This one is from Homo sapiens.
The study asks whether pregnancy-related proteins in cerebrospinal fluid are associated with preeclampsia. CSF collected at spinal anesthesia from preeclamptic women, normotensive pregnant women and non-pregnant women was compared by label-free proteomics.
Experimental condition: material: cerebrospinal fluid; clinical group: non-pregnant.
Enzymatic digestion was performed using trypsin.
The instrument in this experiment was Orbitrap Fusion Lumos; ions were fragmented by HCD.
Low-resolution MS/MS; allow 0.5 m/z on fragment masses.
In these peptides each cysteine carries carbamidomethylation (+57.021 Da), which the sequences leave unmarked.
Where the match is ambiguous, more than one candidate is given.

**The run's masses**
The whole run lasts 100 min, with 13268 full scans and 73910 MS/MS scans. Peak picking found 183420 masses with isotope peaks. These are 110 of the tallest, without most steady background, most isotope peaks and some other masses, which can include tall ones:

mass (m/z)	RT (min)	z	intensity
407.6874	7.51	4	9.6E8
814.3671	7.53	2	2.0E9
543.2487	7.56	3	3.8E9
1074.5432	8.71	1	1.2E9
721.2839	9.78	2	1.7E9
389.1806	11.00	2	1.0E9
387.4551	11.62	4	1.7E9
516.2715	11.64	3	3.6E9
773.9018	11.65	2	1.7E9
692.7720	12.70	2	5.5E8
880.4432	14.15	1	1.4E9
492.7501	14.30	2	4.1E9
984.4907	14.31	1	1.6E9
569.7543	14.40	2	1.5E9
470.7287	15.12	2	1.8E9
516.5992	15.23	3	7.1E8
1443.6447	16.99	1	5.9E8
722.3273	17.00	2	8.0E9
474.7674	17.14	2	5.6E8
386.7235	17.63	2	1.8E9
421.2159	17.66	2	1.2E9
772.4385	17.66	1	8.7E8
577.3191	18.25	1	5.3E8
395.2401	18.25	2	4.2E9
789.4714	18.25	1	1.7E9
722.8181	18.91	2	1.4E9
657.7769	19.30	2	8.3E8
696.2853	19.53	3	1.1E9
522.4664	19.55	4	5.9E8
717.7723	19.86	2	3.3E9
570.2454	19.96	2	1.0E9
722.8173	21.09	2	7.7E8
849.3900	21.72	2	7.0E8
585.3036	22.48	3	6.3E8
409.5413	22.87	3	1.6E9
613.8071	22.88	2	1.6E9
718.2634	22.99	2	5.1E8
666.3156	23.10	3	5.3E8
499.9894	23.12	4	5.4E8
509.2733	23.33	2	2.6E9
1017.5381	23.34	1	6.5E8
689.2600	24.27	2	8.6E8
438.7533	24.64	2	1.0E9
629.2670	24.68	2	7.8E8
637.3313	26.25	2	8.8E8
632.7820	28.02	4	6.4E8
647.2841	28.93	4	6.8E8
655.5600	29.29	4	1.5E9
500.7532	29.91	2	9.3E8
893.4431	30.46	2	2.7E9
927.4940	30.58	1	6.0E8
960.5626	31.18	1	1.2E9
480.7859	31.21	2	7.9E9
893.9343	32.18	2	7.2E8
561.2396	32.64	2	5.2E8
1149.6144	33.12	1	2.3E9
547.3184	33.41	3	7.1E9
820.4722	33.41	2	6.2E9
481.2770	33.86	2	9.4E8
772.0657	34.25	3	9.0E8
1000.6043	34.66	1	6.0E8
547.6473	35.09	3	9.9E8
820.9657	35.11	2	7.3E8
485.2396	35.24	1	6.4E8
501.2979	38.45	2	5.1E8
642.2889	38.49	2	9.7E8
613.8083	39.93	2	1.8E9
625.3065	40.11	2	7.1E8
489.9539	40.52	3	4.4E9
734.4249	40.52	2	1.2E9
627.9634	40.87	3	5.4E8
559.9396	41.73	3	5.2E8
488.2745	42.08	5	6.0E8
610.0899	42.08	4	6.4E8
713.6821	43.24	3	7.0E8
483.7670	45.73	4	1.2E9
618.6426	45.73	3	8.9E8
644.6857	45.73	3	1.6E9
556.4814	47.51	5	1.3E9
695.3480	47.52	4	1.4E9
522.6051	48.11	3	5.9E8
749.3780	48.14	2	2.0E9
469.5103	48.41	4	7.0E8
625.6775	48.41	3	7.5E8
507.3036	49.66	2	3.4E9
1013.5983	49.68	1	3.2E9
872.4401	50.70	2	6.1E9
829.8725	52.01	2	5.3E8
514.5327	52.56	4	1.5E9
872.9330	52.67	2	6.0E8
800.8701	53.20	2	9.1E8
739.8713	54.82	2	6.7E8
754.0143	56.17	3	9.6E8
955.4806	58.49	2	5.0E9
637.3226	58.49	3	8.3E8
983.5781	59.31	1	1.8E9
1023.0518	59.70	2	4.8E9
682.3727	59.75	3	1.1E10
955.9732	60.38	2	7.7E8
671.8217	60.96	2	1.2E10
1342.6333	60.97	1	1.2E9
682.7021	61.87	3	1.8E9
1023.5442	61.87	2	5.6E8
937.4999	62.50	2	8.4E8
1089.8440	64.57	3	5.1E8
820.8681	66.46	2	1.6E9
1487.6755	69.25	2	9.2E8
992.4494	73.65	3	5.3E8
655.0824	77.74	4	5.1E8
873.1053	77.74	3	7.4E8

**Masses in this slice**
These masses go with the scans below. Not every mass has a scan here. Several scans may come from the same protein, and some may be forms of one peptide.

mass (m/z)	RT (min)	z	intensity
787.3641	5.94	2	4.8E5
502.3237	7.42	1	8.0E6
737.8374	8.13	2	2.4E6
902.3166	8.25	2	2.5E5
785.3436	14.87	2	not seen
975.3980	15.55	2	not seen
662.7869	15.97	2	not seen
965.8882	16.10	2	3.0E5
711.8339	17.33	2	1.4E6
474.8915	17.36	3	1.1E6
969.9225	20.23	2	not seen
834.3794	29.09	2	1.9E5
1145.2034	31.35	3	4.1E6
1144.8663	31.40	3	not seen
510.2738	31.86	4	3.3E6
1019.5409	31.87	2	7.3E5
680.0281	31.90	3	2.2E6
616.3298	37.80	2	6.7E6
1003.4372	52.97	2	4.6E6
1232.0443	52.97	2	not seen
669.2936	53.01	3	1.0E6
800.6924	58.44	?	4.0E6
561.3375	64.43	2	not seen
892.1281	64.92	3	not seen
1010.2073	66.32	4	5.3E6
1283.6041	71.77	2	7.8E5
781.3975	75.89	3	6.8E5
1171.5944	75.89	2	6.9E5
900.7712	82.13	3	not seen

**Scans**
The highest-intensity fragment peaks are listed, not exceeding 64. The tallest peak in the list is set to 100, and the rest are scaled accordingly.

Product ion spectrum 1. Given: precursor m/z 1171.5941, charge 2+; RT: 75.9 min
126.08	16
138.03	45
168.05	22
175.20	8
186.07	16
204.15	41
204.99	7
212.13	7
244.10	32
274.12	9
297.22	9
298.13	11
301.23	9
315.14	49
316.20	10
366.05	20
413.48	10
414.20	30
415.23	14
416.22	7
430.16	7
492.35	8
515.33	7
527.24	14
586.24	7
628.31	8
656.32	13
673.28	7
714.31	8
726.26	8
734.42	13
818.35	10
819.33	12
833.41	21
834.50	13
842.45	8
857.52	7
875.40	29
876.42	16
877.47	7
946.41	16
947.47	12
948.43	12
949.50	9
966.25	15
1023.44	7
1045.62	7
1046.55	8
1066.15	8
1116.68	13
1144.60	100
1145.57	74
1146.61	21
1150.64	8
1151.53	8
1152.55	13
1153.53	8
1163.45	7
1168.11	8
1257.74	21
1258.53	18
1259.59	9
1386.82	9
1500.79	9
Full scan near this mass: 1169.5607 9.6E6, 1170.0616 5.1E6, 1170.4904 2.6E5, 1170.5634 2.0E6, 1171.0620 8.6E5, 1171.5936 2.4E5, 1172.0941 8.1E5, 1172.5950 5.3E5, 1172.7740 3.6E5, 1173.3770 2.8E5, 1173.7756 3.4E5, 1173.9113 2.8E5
Best match: NEAVLEWDQLPVDVQNGFIR, 0.99
Source protein: Interleukin-6 receptor subunit beta (IL6ST, P40189)
What each peak is:
- 1144.60: y10
- 1145.57: y10 isotope
- 315.14: b3
- 244.10: b2
- 414.20: b4
- 1257.74: y11
- 833.41: y7
- 527.24: b5
- 656.32: b6
- 834.50: y7 isotope
- 734.42: y6
- 298.13: b3-NH3
- 1500.79: y13
- 297.22: b3-H2O
- 175.20: y1
- 842.45: b7
- 492.35: y4
- 628.31: a6

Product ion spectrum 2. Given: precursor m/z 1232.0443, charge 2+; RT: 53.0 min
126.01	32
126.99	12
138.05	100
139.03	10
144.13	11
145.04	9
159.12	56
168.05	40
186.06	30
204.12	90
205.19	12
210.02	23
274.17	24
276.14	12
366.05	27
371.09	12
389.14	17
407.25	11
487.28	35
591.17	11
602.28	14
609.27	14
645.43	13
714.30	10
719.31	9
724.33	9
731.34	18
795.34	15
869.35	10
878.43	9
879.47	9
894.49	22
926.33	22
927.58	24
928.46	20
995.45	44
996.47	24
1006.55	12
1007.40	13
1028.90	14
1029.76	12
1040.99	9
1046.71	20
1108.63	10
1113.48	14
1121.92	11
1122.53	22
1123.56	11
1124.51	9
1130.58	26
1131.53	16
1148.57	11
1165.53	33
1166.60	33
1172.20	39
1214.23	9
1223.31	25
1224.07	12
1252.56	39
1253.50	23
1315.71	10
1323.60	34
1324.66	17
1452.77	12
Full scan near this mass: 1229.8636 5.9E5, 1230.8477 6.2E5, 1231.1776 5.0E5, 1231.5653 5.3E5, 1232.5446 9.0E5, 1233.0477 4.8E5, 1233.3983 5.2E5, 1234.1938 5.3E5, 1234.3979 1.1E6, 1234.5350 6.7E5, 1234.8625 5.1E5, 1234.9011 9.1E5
Best match: GYWSDWSEEASGITYEDRPSK, 0.99
Source protein: Interleukin-6 receptor subunit beta (IL6ST, P40189)
What each peak is:
- 159.12: imm. W
- 995.45: y8
- 1252.56: y11
- 487.28: y4
- 1323.60: y12
- 1165.53: y10
- 996.47: y8 isotope
- 1253.50: y11 isotope
- 894.49: y7
- 731.34: y6
- 1324.66: y12 isotope
- 389.14: b3-H2O
- 795.34: b6
- 609.27: b5
- 602.28: y5
- 1028.90: y18++
- 1452.77: y13
- 591.17: b5-H2O
- 407.25: b3
- 1121.92: y19++
- 1148.57: y10-NH3
- 1108.63: y9
- 714.30: y6-NH3

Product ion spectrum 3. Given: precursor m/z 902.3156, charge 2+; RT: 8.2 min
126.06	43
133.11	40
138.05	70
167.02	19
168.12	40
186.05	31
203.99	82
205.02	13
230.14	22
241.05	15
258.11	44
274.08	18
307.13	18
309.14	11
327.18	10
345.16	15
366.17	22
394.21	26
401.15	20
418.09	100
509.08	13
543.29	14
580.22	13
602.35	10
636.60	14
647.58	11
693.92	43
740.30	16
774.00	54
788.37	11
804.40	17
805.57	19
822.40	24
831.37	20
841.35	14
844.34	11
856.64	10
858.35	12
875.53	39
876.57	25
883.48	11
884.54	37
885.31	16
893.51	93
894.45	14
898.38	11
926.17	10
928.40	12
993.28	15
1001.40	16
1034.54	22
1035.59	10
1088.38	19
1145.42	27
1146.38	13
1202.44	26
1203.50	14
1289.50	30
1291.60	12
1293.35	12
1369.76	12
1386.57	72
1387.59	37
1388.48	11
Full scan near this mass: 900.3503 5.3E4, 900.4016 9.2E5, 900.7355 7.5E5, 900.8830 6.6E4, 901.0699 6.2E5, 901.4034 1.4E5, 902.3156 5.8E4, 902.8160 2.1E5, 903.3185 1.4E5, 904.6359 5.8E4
Best match: CPCPSGGSCTCADSCK, 0.99
Source protein: Metallothionein-3 (MT3, P25713)
What each peak is:
- 418.09: b3
- 893.51: precursor-H2O++
- 1386.57: y13
- 774.00: y14++
- 258.11: b2
- 693.92: y13++
- 133.11: a1
- 1387.59: y13 isotope
- 1289.50: y12
- 1145.42: y10
- 394.21: y3
- 1202.44: y11
- 822.40: y15++
- 230.14: a2
- 1088.38: y9
- 307.13: y2
- 740.30: y6
- 1001.40: y8
- 841.35: y7
- 1203.50: y11 isotope
- 1146.38: y10 isotope
- 509.08: y4
- 580.22: y5
- 602.35: b5

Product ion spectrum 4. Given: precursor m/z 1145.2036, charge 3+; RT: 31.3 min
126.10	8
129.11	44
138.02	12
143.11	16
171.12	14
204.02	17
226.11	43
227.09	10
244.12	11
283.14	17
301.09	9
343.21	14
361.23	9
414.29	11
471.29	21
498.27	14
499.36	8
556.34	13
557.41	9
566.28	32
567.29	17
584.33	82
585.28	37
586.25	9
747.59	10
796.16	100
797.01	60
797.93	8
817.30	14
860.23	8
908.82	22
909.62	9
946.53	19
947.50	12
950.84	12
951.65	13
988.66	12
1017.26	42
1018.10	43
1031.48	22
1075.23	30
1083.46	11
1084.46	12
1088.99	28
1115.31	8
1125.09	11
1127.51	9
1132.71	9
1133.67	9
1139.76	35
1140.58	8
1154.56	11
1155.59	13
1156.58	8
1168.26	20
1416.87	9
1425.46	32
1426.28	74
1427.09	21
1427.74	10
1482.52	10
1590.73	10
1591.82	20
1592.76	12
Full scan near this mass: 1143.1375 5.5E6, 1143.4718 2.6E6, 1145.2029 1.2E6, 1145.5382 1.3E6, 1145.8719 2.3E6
Best match: AVGDKLPECEADDGCPKPPEIAHGYVEHSVR picked at isotope +1, 0.35
Source protein: Haptoglobin (HP, P00738), if the peptide is right
What each peak is:
- 796.16: y14++
- 584.33: b6
- 1017.26: y18++
- 585.28: b6 isotope
- 1425.46: y25++
- 566.28: b6-H2O
- 908.82: y16++
- 471.29: b5
- 946.53: y8
- 143.11: a2
- 343.21: b4
- 171.12: b2
- 498.27: y4
- 556.34: a6
- 988.66: y17++
- 947.50: y8 isotope
- 950.84: y25+++
- 1154.56: y10
- 1083.46: y9 or b20++
- 1590.73: y14
- 747.59: y13++
- 361.23: y3
- 860.23: y15++
- 1115.31: y30-H2O+++

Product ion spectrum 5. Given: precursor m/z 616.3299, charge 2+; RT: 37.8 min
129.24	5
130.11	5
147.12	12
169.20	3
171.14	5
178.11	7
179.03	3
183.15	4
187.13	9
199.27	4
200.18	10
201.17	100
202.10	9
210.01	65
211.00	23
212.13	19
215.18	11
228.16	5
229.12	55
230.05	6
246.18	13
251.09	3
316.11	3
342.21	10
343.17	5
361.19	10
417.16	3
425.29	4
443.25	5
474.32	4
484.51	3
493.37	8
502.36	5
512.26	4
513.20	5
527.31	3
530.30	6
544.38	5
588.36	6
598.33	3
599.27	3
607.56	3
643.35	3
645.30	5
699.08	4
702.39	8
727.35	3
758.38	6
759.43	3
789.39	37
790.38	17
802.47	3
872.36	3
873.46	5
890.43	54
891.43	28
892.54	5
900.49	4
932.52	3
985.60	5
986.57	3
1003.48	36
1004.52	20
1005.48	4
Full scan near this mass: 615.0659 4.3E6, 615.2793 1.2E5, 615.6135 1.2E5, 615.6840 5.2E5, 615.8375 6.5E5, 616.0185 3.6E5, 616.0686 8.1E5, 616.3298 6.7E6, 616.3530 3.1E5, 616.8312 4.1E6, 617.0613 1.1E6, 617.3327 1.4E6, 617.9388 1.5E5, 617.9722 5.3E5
Best match: N(+0.98)ILTSNNIDVK, 0.95
Source protein: Apolipoprotein D (APOD, P05090)
What each peak is:
- 201.17: a2
- 229.12: b2
- 890.43: y8
- 789.39: y7
- 1003.48: y9
- 891.43: y8 isotope
- 1004.52: y9 isotope
- 790.38: y7 isotope
- 246.18: y2
- 147.12: y1
- 361.19: y3
- 342.21: b3
- 702.39: y6
- 758.38: b7
- 530.30: b5
- 588.36: y5
- 985.60: y9-H2O
- 228.16: y2-H2O
- 513.20: b5-NH3
- 873.46: y8-NH3
- 443.25: b4
- 512.26: b5-H2O
- 474.32: y4
- 425.29: b4-H2O
- 759.43: b7 isotope
- 872.36: y8-H2O

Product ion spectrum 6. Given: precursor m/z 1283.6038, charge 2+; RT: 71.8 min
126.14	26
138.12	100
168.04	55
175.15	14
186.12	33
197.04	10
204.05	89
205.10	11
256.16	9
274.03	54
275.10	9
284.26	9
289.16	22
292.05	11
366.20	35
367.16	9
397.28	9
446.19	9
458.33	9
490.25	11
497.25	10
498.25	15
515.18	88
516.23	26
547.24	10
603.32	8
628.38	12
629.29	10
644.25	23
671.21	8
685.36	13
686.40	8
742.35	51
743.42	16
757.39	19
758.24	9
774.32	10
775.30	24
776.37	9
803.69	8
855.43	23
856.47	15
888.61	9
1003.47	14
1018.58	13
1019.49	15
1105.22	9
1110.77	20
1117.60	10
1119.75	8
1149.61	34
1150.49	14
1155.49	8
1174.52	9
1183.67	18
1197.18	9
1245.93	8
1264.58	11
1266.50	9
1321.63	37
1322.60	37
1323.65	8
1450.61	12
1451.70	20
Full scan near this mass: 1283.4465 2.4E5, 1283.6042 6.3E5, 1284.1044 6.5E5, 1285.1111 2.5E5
Best match: TASGESEILDLEGDMYLGGLPENR, 0.99
Source protein: Neurexin-3 (NRXN3, Q9Y4C0)
What each peak is:
- 515.18: y4
- 742.35: y7
- 1321.63: y12
- 1322.60: y12 isotope
- 1149.61: y10
- 516.23: y4 isotope
- 775.30: b8
- 644.25: b7-H2O
- 855.43: y8
- 289.16: y2
- 757.39: b8-H2O
- 743.42: y7 isotope
- 856.47: y8 isotope
- 498.25: y4-NH3
- 1150.49: y10 isotope
- 175.15: y1
- 1003.47: b10
- 1018.58: y9
- 685.36: y6
- 628.38: y5
- 1450.61: y13
- 1264.58: y11
- 497.25: y4-H2O
- 446.19: b5
- 776.37: b8 isotope
- 758.24: b8-H2O isotope

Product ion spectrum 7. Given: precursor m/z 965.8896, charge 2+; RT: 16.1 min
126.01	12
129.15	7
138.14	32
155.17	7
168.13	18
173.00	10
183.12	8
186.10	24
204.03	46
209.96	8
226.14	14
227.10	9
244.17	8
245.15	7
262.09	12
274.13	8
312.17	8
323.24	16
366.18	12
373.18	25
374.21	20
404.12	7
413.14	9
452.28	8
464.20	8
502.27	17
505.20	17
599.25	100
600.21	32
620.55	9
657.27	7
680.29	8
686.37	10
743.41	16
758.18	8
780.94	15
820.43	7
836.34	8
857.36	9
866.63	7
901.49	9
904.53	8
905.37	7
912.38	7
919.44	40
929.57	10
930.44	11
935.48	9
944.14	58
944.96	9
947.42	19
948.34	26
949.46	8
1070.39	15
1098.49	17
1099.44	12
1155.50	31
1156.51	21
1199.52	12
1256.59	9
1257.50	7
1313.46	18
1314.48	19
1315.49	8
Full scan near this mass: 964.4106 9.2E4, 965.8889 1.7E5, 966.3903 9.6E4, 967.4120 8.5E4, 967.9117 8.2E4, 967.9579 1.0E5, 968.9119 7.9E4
Best match: EAEDDDTGPEEGSPPKEE, 0.99
Source protein: Trans-Golgi network integral membrane protein 2 (TGOLN2, O43493)
What each peak is:
- 599.25: y5
- 600.21: y5 isotope
- 1155.50: y11
- 1156.51: y11 isotope
- 1314.48: b13-H2O
- 1098.49: y10
- 502.27: y4
- 743.41: y7
- 1099.44: y10 isotope
- 930.44: b9
- 686.37: y6
- 173.00: a2
- 1256.59: y12
- 901.49: y17++
- 312.17: b3-H2O
- 758.18: b7-H2O
- 1315.49: b13-H2O isotope
- 183.12: b2-H2O
- 1257.50: y12 isotope
- 657.27: b6-H2O
- 912.38: b9-H2O

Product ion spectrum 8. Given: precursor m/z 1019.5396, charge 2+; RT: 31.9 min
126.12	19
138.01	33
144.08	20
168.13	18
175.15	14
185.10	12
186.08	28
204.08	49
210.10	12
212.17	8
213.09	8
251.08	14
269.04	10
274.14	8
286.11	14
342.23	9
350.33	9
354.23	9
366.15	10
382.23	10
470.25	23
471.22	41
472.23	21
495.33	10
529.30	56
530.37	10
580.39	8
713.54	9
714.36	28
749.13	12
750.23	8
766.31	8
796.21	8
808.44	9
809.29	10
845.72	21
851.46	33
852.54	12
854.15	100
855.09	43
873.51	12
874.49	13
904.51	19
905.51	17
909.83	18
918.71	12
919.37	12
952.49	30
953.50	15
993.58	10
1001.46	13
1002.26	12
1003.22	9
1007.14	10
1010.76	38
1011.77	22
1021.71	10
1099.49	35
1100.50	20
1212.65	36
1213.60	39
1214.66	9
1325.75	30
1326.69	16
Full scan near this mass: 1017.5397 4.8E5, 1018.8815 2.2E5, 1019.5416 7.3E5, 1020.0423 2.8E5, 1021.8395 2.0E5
Best match: TTEPNGLILFTHGKPQER, 0.99
Source protein: Neurexin-3 (NRXN3, Q9Y4C0)
What each peak is:
- 854.15: y15++
- 529.30: y4
- 1010.76: precursor-H2O++
- 1212.65: y10
- 1099.49: y9
- 851.46: y7
- 952.49: y8
- 1325.75: y11
- 714.36: y6
- 1100.50: y9 isotope
- 1326.69: y11 isotope
- 953.50: y8 isotope
- 286.11: y2-H2O
- 175.15: y1 or a2
- 918.71: y16++
- 852.54: y7 isotope
- 185.10: b2-H2O
- 530.37: y4 isotope
- 808.44: b8-H2O

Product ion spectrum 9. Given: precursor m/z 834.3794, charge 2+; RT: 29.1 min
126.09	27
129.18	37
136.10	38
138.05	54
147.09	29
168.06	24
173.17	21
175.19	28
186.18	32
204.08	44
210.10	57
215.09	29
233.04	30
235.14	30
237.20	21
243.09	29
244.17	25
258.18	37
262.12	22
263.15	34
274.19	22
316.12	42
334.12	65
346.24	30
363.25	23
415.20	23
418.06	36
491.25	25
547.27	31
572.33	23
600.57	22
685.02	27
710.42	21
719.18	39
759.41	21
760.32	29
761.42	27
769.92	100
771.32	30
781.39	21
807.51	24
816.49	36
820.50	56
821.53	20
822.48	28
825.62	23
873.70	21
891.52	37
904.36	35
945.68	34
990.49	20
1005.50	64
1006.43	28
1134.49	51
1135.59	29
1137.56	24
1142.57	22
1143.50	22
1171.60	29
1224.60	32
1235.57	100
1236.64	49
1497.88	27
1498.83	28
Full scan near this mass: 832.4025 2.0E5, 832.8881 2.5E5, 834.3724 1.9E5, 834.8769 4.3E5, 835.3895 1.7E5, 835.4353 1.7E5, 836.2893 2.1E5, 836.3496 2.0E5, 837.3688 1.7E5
Best match: unassigned

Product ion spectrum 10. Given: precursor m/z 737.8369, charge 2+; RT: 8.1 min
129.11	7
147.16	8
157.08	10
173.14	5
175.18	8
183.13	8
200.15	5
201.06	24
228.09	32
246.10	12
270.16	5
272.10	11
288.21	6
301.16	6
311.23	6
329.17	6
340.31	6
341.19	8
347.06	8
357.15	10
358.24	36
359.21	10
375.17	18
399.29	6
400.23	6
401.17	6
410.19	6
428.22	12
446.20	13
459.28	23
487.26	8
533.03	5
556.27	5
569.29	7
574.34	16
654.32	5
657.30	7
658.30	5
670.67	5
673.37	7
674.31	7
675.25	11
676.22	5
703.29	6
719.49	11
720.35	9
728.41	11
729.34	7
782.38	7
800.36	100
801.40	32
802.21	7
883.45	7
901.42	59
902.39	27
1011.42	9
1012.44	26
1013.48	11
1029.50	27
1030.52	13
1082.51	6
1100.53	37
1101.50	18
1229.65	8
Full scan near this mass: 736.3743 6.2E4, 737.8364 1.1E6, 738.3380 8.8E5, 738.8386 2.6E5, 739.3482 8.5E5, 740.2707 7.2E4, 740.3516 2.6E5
Best match: SSAEAQTPEDTPNK, 0.99
Source protein: Trans-Golgi network integral membrane protein 2 (TGOLN2, O43493)
What each peak is:
- 800.36: y7
- 901.42: y8
- 1100.53: y10
- 358.24: y3
- 228.09: b3-H2O
- 801.40: y7 isotope
- 1029.50: y9
- 902.39: y8 isotope
- 1012.44: y9-NH3
- 459.28: y4
- 375.17: b4
- 1101.50: y10 isotope
- 574.34: y5 or b6
- 446.20: b5
- 1030.52: y9 isotope
- 428.22: b5-H2O
- 246.10: b3
- 675.25: b7
- 1013.48: y9-NH3 isotope
- 157.08: b2-H2O
- 359.21: y3 isotope
- 357.15: b4-H2O
- 1011.42: y9-H2O
- 1229.65: y11
- 147.16: y1
- 341.19: y3-NH3
- 175.18: b2
- 657.30: b7-H2O
- 129.11: y1-H2O
- 782.38: y7-H2O
- 1082.51: y10-H2O
- 340.31: y3-H2O
- 703.29: y6
- 676.22: b7 isotope

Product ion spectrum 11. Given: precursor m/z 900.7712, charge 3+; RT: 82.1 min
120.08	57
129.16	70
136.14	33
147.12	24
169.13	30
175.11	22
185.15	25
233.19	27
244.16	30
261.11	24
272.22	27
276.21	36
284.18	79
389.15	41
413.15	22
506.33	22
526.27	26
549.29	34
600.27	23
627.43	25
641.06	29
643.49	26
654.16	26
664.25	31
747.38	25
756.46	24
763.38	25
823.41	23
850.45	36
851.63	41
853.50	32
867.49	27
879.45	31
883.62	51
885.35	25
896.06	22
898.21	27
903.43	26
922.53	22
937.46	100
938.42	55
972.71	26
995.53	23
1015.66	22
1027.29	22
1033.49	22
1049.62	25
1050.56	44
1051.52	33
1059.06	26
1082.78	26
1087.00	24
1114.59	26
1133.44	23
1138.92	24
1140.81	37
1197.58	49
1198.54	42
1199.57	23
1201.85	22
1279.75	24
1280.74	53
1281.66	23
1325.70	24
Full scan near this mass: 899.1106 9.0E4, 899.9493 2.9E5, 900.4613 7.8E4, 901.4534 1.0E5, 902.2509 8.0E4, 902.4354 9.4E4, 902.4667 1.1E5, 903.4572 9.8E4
Best match: EEPVSLTFPNPYQFISSVDYNPR picked at isotope +1, 0.98
Source protein: Adhesion G protein-coupled receptor L1 (ADGRL1, O94910)
What each peak is:
- 937.46: y8
- 120.08: imm. F
- 938.42: y8 isotope
- 1197.58: y10
- 1050.56: y9
- 1198.54: y10 isotope
- 850.45: y7
- 549.29: y4
- 136.14: imm. Y
- 1051.52: y9 isotope
- 664.25: y5
- 272.22: y2
- 1114.59: b10
- 972.71: y16++
- 903.43: b8
- 763.38: y6
- 1325.70: y11
- 756.46: b7
- 1033.49: y9-NH3
- 175.11: y1

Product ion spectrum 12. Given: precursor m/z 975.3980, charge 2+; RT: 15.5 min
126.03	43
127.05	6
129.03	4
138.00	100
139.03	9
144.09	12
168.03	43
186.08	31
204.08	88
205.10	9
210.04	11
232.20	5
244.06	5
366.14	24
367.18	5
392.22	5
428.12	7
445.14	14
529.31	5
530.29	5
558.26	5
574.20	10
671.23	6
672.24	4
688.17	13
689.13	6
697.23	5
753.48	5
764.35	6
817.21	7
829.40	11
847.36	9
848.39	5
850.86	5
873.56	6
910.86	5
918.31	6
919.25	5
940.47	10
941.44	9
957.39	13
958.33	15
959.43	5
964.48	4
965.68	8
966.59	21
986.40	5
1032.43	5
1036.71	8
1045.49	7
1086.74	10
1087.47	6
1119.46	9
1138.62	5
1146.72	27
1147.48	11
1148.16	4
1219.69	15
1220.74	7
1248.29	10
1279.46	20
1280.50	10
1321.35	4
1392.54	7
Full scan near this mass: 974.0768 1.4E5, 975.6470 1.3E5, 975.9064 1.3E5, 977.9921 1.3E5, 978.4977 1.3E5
Best match: NSQDIICSNAGTCHCGR, 0.90
Source protein: Integrin beta-like protein 1 (ITGBL1, O95965)
What each peak is:
- 966.59: precursor-H2O++
- 1279.46: y11
- 445.14: b4
- 829.40: y7-H2O
- 1280.50: y11 isotope
- 1119.46: y10
- 847.36: y7
- 1392.54: y12
- 428.12: b4-NH3
- 529.31: y4
- 558.26: b5
- 848.39: y7 isotope
- 392.22: y3
- 753.48: y13++
- 232.20: y2

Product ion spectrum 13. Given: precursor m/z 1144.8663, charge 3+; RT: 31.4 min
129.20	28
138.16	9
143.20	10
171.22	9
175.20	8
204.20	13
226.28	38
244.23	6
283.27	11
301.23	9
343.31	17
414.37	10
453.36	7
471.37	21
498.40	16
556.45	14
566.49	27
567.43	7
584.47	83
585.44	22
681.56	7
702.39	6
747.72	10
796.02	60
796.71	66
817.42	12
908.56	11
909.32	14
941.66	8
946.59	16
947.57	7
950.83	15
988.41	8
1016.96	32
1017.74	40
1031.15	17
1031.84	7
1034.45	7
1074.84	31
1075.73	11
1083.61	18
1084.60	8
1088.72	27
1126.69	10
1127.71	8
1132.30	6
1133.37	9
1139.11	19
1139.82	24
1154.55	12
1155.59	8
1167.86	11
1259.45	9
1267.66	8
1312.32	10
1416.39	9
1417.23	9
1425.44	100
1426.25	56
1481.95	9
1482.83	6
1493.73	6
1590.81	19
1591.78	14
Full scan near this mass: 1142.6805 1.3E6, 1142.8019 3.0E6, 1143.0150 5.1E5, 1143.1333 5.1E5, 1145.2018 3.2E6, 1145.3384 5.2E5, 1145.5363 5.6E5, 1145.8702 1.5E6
Best match: AVGDKLPECEADDGCPKPPEIAHGYVEHSVR, 0.99
Source protein: Haptoglobin (HP, P00738)
What each peak is:
- 1425.44: y25++
- 584.47: b6
- 796.02: y14++
- 1016.96: y18++
- 1074.84: y19++
- 566.49: b6-H2O
- 585.44: b6 isotope
- 471.37: b5
- 1590.81: y14
- 1139.11: precursor-H2O+++
- 1083.61: y9
- 343.31: b4
- 1031.15: y27+++
- 946.59: y8
- 498.40: y4
- 950.83: y25+++
- 556.45: a6
- 1591.78: y14 isotope
- 1154.55: y10
- 1167.86: y21++
- 908.56: y16++
- 1312.32: y23++
- 143.20: a2
- 747.72: y13++
- 171.22: b2
- 1481.95: y26++
- 1416.39: y25-H2O++
- 175.20: y1
- 1155.59: y10 isotope
- 1084.60: y9 isotope
- 681.56: b7
- 453.36: b5-H2O
- 947.57: y8 isotope
- 1132.30: y20++
- 1493.73: y13

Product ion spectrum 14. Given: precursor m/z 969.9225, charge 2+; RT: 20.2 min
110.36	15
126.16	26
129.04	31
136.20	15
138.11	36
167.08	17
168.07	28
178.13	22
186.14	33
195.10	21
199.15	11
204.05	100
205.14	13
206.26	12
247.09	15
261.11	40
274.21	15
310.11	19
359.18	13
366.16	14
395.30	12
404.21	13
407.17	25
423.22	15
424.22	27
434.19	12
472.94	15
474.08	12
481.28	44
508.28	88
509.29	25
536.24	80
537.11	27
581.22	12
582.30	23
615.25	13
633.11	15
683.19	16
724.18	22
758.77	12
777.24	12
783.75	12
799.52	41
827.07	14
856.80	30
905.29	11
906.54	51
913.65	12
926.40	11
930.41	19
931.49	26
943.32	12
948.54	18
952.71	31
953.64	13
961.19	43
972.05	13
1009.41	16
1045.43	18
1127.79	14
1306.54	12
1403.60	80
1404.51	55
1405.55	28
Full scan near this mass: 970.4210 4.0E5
Best match: LLDGHPTCDCSTTGYGGK, 0.99
Source protein: Neurexin-3 (NRXN3, Q9Y4C0)
What each peak is:
- 204.05: y2
- 508.28: a5
- 1403.60: y13
- 536.24: b5
- 1404.51: y13 isotope
- 481.28: y5
- 961.19: precursor-H2O++
- 799.52: y15++
- 261.11: y3
- 186.14: y2-H2O
- 129.04: y1-H2O
- 856.80: y16++
- 424.22: y4
- 537.11: b5 isotope
- 407.17: y4-NH3
- 582.30: y6
- 930.41: y9
- 1045.43: y10
- 683.19: y7
- 1009.41: b9
- 136.20: imm. Y
- 615.25: b6-H2O
- 1306.54: y12
- 913.65: y17++
- 199.15: a2

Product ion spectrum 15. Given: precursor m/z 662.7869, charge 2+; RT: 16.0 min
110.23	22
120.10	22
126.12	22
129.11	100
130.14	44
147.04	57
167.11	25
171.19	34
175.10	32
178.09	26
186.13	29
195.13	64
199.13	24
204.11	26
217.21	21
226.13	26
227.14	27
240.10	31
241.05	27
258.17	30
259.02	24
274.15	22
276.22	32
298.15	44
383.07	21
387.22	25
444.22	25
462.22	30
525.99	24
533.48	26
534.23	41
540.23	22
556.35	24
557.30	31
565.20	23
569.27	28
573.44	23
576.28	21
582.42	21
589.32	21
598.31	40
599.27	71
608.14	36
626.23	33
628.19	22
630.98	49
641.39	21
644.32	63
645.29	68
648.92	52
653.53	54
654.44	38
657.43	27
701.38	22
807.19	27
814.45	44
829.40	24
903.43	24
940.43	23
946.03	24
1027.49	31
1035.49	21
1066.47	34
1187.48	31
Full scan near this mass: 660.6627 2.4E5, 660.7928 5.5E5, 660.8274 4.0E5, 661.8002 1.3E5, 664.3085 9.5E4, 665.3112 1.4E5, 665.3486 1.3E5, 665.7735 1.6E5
Best match: HCCVSYLQ(+0.98)EK, 0.98
Source protein: Fibulin-2 (FBLN2, P98095)
What each peak is:
- 129.11: y1-H2O
- 644.32: b5
- 147.04: y1
- 653.53: precursor-H2O++
- 298.15: b2
- 626.23: b5-H2O
- 276.22: y2
- 557.30: b4
- 1027.49: y8
- 1187.48: y9
- 258.17: y2-H2O
- 807.19: b6
- 387.22: y3-H2O
- 540.23: b4-NH3

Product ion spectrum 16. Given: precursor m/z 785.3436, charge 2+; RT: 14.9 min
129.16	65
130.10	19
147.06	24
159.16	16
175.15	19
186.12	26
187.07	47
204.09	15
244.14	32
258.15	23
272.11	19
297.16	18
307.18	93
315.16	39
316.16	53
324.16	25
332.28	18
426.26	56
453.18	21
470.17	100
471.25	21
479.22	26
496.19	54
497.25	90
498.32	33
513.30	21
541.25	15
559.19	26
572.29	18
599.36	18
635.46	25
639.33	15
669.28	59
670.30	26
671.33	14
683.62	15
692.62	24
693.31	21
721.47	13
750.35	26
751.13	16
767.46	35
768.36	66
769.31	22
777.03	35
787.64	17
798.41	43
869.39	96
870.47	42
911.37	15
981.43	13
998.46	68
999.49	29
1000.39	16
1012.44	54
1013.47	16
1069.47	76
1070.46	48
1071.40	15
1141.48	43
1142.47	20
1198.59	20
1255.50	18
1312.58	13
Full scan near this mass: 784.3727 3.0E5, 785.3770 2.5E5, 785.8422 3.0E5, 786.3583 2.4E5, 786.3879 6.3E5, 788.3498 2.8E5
Best match: GEAGGQ(+0.98)AEAEGDAPGPR, 0.95
Source protein: Cell growth regulator with EF hand domain protein 1 (CGREF1, Q99674)
What each peak is:
- 869.39: y9
- 497.25: y5
- 1069.47: y11
- 998.46: y10
- 669.28: y7
- 426.26: y4
- 1070.46: y11 isotope
- 187.07: b2
- 798.41: y8
- 870.47: y9 isotope
- 315.16: b4
- 498.32: y5 isotope
- 999.49: y10 isotope
- 479.22: y5-H2O
- 670.30: y7 isotope
- 258.15: b3
- 1198.59: y12
- 175.15: y1
- 272.11: y2
- 572.29: b7
- 297.16: b4-H2O
- 1255.50: y13
- 159.16: a2
- 1312.58: y14
- 981.43: y10-NH3

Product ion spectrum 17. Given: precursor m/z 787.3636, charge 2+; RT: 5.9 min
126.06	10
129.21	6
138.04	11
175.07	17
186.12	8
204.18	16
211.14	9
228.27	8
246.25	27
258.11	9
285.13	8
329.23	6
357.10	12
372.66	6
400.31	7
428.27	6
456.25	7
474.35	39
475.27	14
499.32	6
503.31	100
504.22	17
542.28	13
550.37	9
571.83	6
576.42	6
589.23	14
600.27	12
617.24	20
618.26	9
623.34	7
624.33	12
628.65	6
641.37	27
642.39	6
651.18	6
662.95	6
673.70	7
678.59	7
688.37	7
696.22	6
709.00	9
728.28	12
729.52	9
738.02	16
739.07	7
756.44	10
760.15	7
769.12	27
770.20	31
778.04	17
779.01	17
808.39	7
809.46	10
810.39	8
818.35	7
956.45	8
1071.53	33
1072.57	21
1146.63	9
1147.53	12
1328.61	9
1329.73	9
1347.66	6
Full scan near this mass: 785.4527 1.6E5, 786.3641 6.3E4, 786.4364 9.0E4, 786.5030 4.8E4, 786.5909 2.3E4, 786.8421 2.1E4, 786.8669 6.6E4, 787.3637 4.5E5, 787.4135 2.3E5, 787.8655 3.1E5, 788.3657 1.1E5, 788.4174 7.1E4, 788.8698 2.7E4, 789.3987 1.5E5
Best match: ARAEAQEAEDQQ(+0.98)AR, 0.60; ARAEAQEAEDQ(+0.98)QAR, 0.40
The fragments leave the site open.
Source protein: ProSAAS (PCSK1N, Q9UHG2)
What each peak is for the first candidate:
- 503.31: y4
- 474.35: y8++
- 1071.53: b10
- 246.25: y2
- 1072.57: b10 isotope
- 504.22: y4 isotope
- 175.07: y1
- 600.27: y5-H2O or b11++
- 357.10: y3-H2O
- 809.46: b8-H2O
- 756.44: b7
- 1146.63: y10
- 211.14: b2-NH3
- 1328.61: b12
- 956.45: b9
- 818.35: y7
- 400.31: a4
- 428.27: b4
- 499.32: b5

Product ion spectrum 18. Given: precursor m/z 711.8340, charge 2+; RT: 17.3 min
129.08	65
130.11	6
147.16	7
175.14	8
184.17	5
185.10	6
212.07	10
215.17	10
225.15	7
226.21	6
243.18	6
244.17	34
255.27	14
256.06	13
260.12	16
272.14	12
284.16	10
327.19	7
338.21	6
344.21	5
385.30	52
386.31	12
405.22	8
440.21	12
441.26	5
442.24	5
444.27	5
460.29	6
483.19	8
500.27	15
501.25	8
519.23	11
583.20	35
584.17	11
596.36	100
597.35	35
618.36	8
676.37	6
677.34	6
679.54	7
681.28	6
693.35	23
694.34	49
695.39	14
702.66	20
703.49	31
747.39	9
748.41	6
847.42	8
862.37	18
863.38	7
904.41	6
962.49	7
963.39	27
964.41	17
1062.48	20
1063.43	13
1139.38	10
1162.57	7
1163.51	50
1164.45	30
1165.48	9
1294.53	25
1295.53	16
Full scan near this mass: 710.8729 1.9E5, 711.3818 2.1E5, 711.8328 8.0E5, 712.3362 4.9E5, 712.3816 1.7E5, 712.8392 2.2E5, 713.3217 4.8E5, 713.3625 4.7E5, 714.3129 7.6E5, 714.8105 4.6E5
Best match: KMTVTDQ(+0.98)VN(+0.98)CPK, 0.98
Source protein: Apolipoprotein D (APOD, P05090)
What each peak is:
- 129.08: y1-H2O
- 1163.51: y10
- 244.17: y2
- 1164.45: y10 isotope
- 963.39: y8
- 1294.53: y11
- 1062.48: y9
- 702.66: precursor-H2O++
- 862.37: y7
- 964.41: y8 isotope
- 260.12: b2
- 1295.53: y11 isotope
- 1063.43: y9 isotope
- 519.23: y4
- 747.39: y6
- 618.36: y5
- 147.16: y1
- 863.38: y7 isotope
- 1162.57: b10-NH3
- 460.29: b4
- 676.37: b6
- 904.41: b8
- 243.18: b2-NH3
- 344.21: b3-NH3

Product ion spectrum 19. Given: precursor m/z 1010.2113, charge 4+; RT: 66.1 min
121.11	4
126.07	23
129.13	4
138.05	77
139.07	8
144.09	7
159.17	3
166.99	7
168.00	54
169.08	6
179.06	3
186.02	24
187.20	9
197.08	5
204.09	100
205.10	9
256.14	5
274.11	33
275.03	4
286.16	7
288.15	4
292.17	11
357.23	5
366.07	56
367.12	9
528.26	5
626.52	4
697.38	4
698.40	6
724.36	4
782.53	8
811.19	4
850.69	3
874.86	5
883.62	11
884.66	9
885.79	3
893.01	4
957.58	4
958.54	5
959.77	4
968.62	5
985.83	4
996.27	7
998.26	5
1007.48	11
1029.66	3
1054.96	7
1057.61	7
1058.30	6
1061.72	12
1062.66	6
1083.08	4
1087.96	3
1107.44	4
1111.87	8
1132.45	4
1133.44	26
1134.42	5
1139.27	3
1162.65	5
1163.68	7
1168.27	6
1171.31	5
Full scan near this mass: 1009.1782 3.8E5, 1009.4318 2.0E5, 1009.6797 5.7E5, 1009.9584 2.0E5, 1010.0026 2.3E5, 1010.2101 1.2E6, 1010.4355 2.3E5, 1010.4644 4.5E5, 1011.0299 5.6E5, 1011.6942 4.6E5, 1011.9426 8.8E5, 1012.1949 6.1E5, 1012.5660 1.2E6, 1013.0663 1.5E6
Best match: no confident match

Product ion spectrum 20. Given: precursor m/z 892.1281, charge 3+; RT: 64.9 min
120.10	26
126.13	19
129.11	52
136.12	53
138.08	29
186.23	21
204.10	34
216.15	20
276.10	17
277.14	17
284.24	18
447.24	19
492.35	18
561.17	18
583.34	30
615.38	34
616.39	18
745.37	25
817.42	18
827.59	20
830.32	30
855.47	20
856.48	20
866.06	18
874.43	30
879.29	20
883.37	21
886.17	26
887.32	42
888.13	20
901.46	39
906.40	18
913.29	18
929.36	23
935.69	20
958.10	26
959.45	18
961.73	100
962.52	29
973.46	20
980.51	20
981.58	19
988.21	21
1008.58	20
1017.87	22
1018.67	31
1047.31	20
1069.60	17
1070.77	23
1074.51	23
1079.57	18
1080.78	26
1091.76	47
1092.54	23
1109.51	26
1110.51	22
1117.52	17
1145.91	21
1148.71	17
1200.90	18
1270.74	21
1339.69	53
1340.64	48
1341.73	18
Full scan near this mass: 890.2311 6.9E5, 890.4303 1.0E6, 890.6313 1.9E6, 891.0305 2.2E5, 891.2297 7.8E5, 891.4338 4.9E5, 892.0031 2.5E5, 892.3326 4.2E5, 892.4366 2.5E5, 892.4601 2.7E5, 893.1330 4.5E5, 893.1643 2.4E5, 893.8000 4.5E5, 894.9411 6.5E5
Best match: SGAYLFLPDGNAKPYVYTTPPFVR picked at isotope +1, 0.80; SGAYLFLPDGN(+0.98)AKPYVYTTPPFVR, 0.05
Either deamidation, or the instrument picked a heavier isotope.
Source protein: Alpha-mannosidase 2 (MAN2A1, Q16706)
What each peak is for the first candidate:
- 961.73: y17++
- 1339.69: y11
- 136.12: imm. Y
- 1340.64: y11 isotope
- 1091.76: y19++
- 615.38: y5
- 120.10: imm. F
- 886.17: precursor-H2O+++
- 929.36: b17++
- 980.51: y8
- 855.47: y15++
- 216.15: b3
- 1079.57: y9
- 492.35: b5
- 913.29: y16++
- 616.39: y5 isotope
- 817.42: y7
- 1200.90: b22++
- 1069.60: b20-H2O++
- 1117.52: b11-H2O

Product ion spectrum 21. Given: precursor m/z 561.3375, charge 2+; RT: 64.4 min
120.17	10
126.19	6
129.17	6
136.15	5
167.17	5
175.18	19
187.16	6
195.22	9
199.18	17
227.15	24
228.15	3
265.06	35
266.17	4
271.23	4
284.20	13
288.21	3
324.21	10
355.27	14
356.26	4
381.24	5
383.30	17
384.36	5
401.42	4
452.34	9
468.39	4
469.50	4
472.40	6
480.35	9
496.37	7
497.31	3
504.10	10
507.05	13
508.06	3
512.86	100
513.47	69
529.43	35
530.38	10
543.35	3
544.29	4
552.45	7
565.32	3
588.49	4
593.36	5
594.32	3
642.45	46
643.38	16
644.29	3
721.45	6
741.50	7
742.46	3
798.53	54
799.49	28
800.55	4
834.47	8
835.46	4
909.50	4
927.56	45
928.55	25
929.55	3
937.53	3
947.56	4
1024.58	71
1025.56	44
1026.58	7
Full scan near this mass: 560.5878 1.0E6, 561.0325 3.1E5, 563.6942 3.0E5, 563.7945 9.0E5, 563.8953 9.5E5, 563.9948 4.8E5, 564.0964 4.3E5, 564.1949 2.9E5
Best match: PPEGVLGALLR, 0.99
Source protein: ProSAAS (PCSK1N, Q9UHG2)
What each peak is:
- 512.86: y10++
- 1024.58: y10
- 798.53: y8
- 642.45: y6
- 927.56: y9
- 1025.56: y10 isotope
- 529.43: y5
- 265.06: y5++
- 799.49: y8 isotope
- 928.55: y9 isotope
- 175.18: y1
- 383.30: y3-H2O
- 643.38: y6 isotope
- 530.38: y5 isotope
- 504.10: y10-H2O++
- 324.21: b3
- 195.22: b2
- 480.35: b5
- 452.34: a5
- 834.47: b9
- 741.50: y7
- 552.45: precursor-H2O++
- 721.45: b8
- 472.40: y4
- 593.36: b6
- 167.17: a2
- 381.24: b4
- 835.46: b9 isotope
- 947.56: b10
- 401.42: y3
- 271.23: y2-NH3
- 742.46: y7 isotope
- 288.21: y2

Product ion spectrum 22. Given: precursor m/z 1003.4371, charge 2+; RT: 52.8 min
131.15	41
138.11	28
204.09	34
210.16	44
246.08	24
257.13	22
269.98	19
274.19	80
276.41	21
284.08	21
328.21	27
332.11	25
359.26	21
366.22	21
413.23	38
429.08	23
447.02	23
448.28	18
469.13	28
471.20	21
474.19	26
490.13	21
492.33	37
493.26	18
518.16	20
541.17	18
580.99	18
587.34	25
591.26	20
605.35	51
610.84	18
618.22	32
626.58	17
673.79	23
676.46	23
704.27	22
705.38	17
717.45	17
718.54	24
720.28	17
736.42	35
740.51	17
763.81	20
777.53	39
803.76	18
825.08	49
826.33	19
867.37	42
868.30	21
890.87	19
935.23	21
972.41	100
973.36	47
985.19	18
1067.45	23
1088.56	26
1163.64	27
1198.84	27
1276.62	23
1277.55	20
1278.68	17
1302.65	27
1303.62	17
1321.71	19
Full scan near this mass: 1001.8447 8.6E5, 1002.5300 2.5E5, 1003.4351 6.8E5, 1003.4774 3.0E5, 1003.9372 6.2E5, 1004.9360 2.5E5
Best match: LCSEDVSQDPGLSHLMMS, 0.90
Source protein: Neurexin-3 (NRXN3, Q9Y4C0)
What each peak is:
- 972.41: y9
- 274.19: b2
- 605.35: b5
- 973.36: y9 isotope
- 867.37: y16++
- 618.22: y5
- 1302.65: y12
- 587.34: b5-H2O
- 246.08: a2
- 676.46: a6
- 704.27: b6
- 490.13: b4
- 1303.62: y12 isotope

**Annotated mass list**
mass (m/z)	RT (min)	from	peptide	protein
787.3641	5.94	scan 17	ARAEAQEAEDQQ(+0.98)AR (site uncertain)	PCSK1N
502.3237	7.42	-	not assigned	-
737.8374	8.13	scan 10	SSAEAQTPEDTPNK	TGOLN2
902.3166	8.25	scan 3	CPCPSGGSCTCADSCK	MT3
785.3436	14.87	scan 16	GEAGGQ(+0.98)AEAEGDAPGPR	CGREF1
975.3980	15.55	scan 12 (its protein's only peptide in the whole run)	NSQDIICSNAGTCHCGR	ITGBL1 (rests on one peptide)
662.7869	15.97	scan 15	HCCVSYLQ(+0.98)EK	FBLN2
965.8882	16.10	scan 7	EAEDDDTGPEEGSPPKEE	TGOLN2
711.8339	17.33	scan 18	KMTVTDQ(+0.98)VN(+0.98)CPK	APOD
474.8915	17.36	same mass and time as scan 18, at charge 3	KMTVTDQ(+0.98)VN(+0.98)CPK	APOD
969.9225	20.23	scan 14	LLDGHPTCDCSTTGYGGK	NRXN3
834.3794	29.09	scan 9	not assigned	-
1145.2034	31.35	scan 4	AVGDKLPECEADDGCPKPPEIAHGYVEHSVR picked at isotope +1 (only a guess)	HP, if the peptide is right
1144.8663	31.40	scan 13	AVGDKLPECEADDGCPKPPEIAHGYVEHSVR	HP
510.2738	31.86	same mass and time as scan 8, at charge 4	TTEPNGLILFTHGKPQER	NRXN3
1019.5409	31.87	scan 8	TTEPNGLILFTHGKPQER	NRXN3
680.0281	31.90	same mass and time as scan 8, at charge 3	TTEPNGLILFTHGKPQER	NRXN3
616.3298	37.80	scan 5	N(+0.98)ILTSNNIDVK	APOD
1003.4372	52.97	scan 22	LCSEDVSQDPGLSHLMMS	NRXN3
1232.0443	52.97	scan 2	GYWSDWSEEASGITYEDRPSK	IL6ST
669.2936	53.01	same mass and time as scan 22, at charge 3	LCSEDVSQDPGLSHLMMS	NRXN3
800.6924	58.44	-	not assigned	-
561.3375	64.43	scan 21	PPEGVLGALLR	PCSK1N
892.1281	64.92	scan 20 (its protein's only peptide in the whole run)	SGAYLFLPDGNAKPYVYTTPPFVR picked at isotope +1 (uncertain)	MAN2A1 (rests on one peptide)
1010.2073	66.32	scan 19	not assigned	-
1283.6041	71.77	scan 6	TASGESEILDLEGDMYLGGLPENR	NRXN3
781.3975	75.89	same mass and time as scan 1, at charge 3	NEAVLEWDQLPVDVQNGFIR	IL6ST
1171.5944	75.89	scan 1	NEAVLEWDQLPVDVQNGFIR	IL6ST
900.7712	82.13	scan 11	EEPVSLTFPNPYQFISSVDYNPR picked at isotope +1	ADGRL1

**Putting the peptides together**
- Scans 1 and 2: 2 peptides of Interleukin-6 receptor subunit beta (IL6ST, P40189). These scans cover residues 308-328 and 533-552 of its 918 residues.
- Scans 5 and 18: 2 peptides of Apolipoprotein D (APOD, P05090). These scans cover residues 165-187 of its 189 residues.
- Scans 6, 8, 14 and 22: 4 peptides of Neurexin-3 (NRXN3, Q9Y4C0). These scans cover residues 215-250, 477-494 and 566-589 of its 1643 residues.
- Scans 7 and 10: 2 peptides of Trans-Golgi network integral membrane protein 2 (TGOLN2, O43493). These scans cover residues 70-83 and 325-342 of its 437 residues.
- Scans 17 and 21: 2 peptides of ProSAAS (PCSK1N, Q9UHG2). These scans cover residues 91-104 and 231-241 of its 260 residues.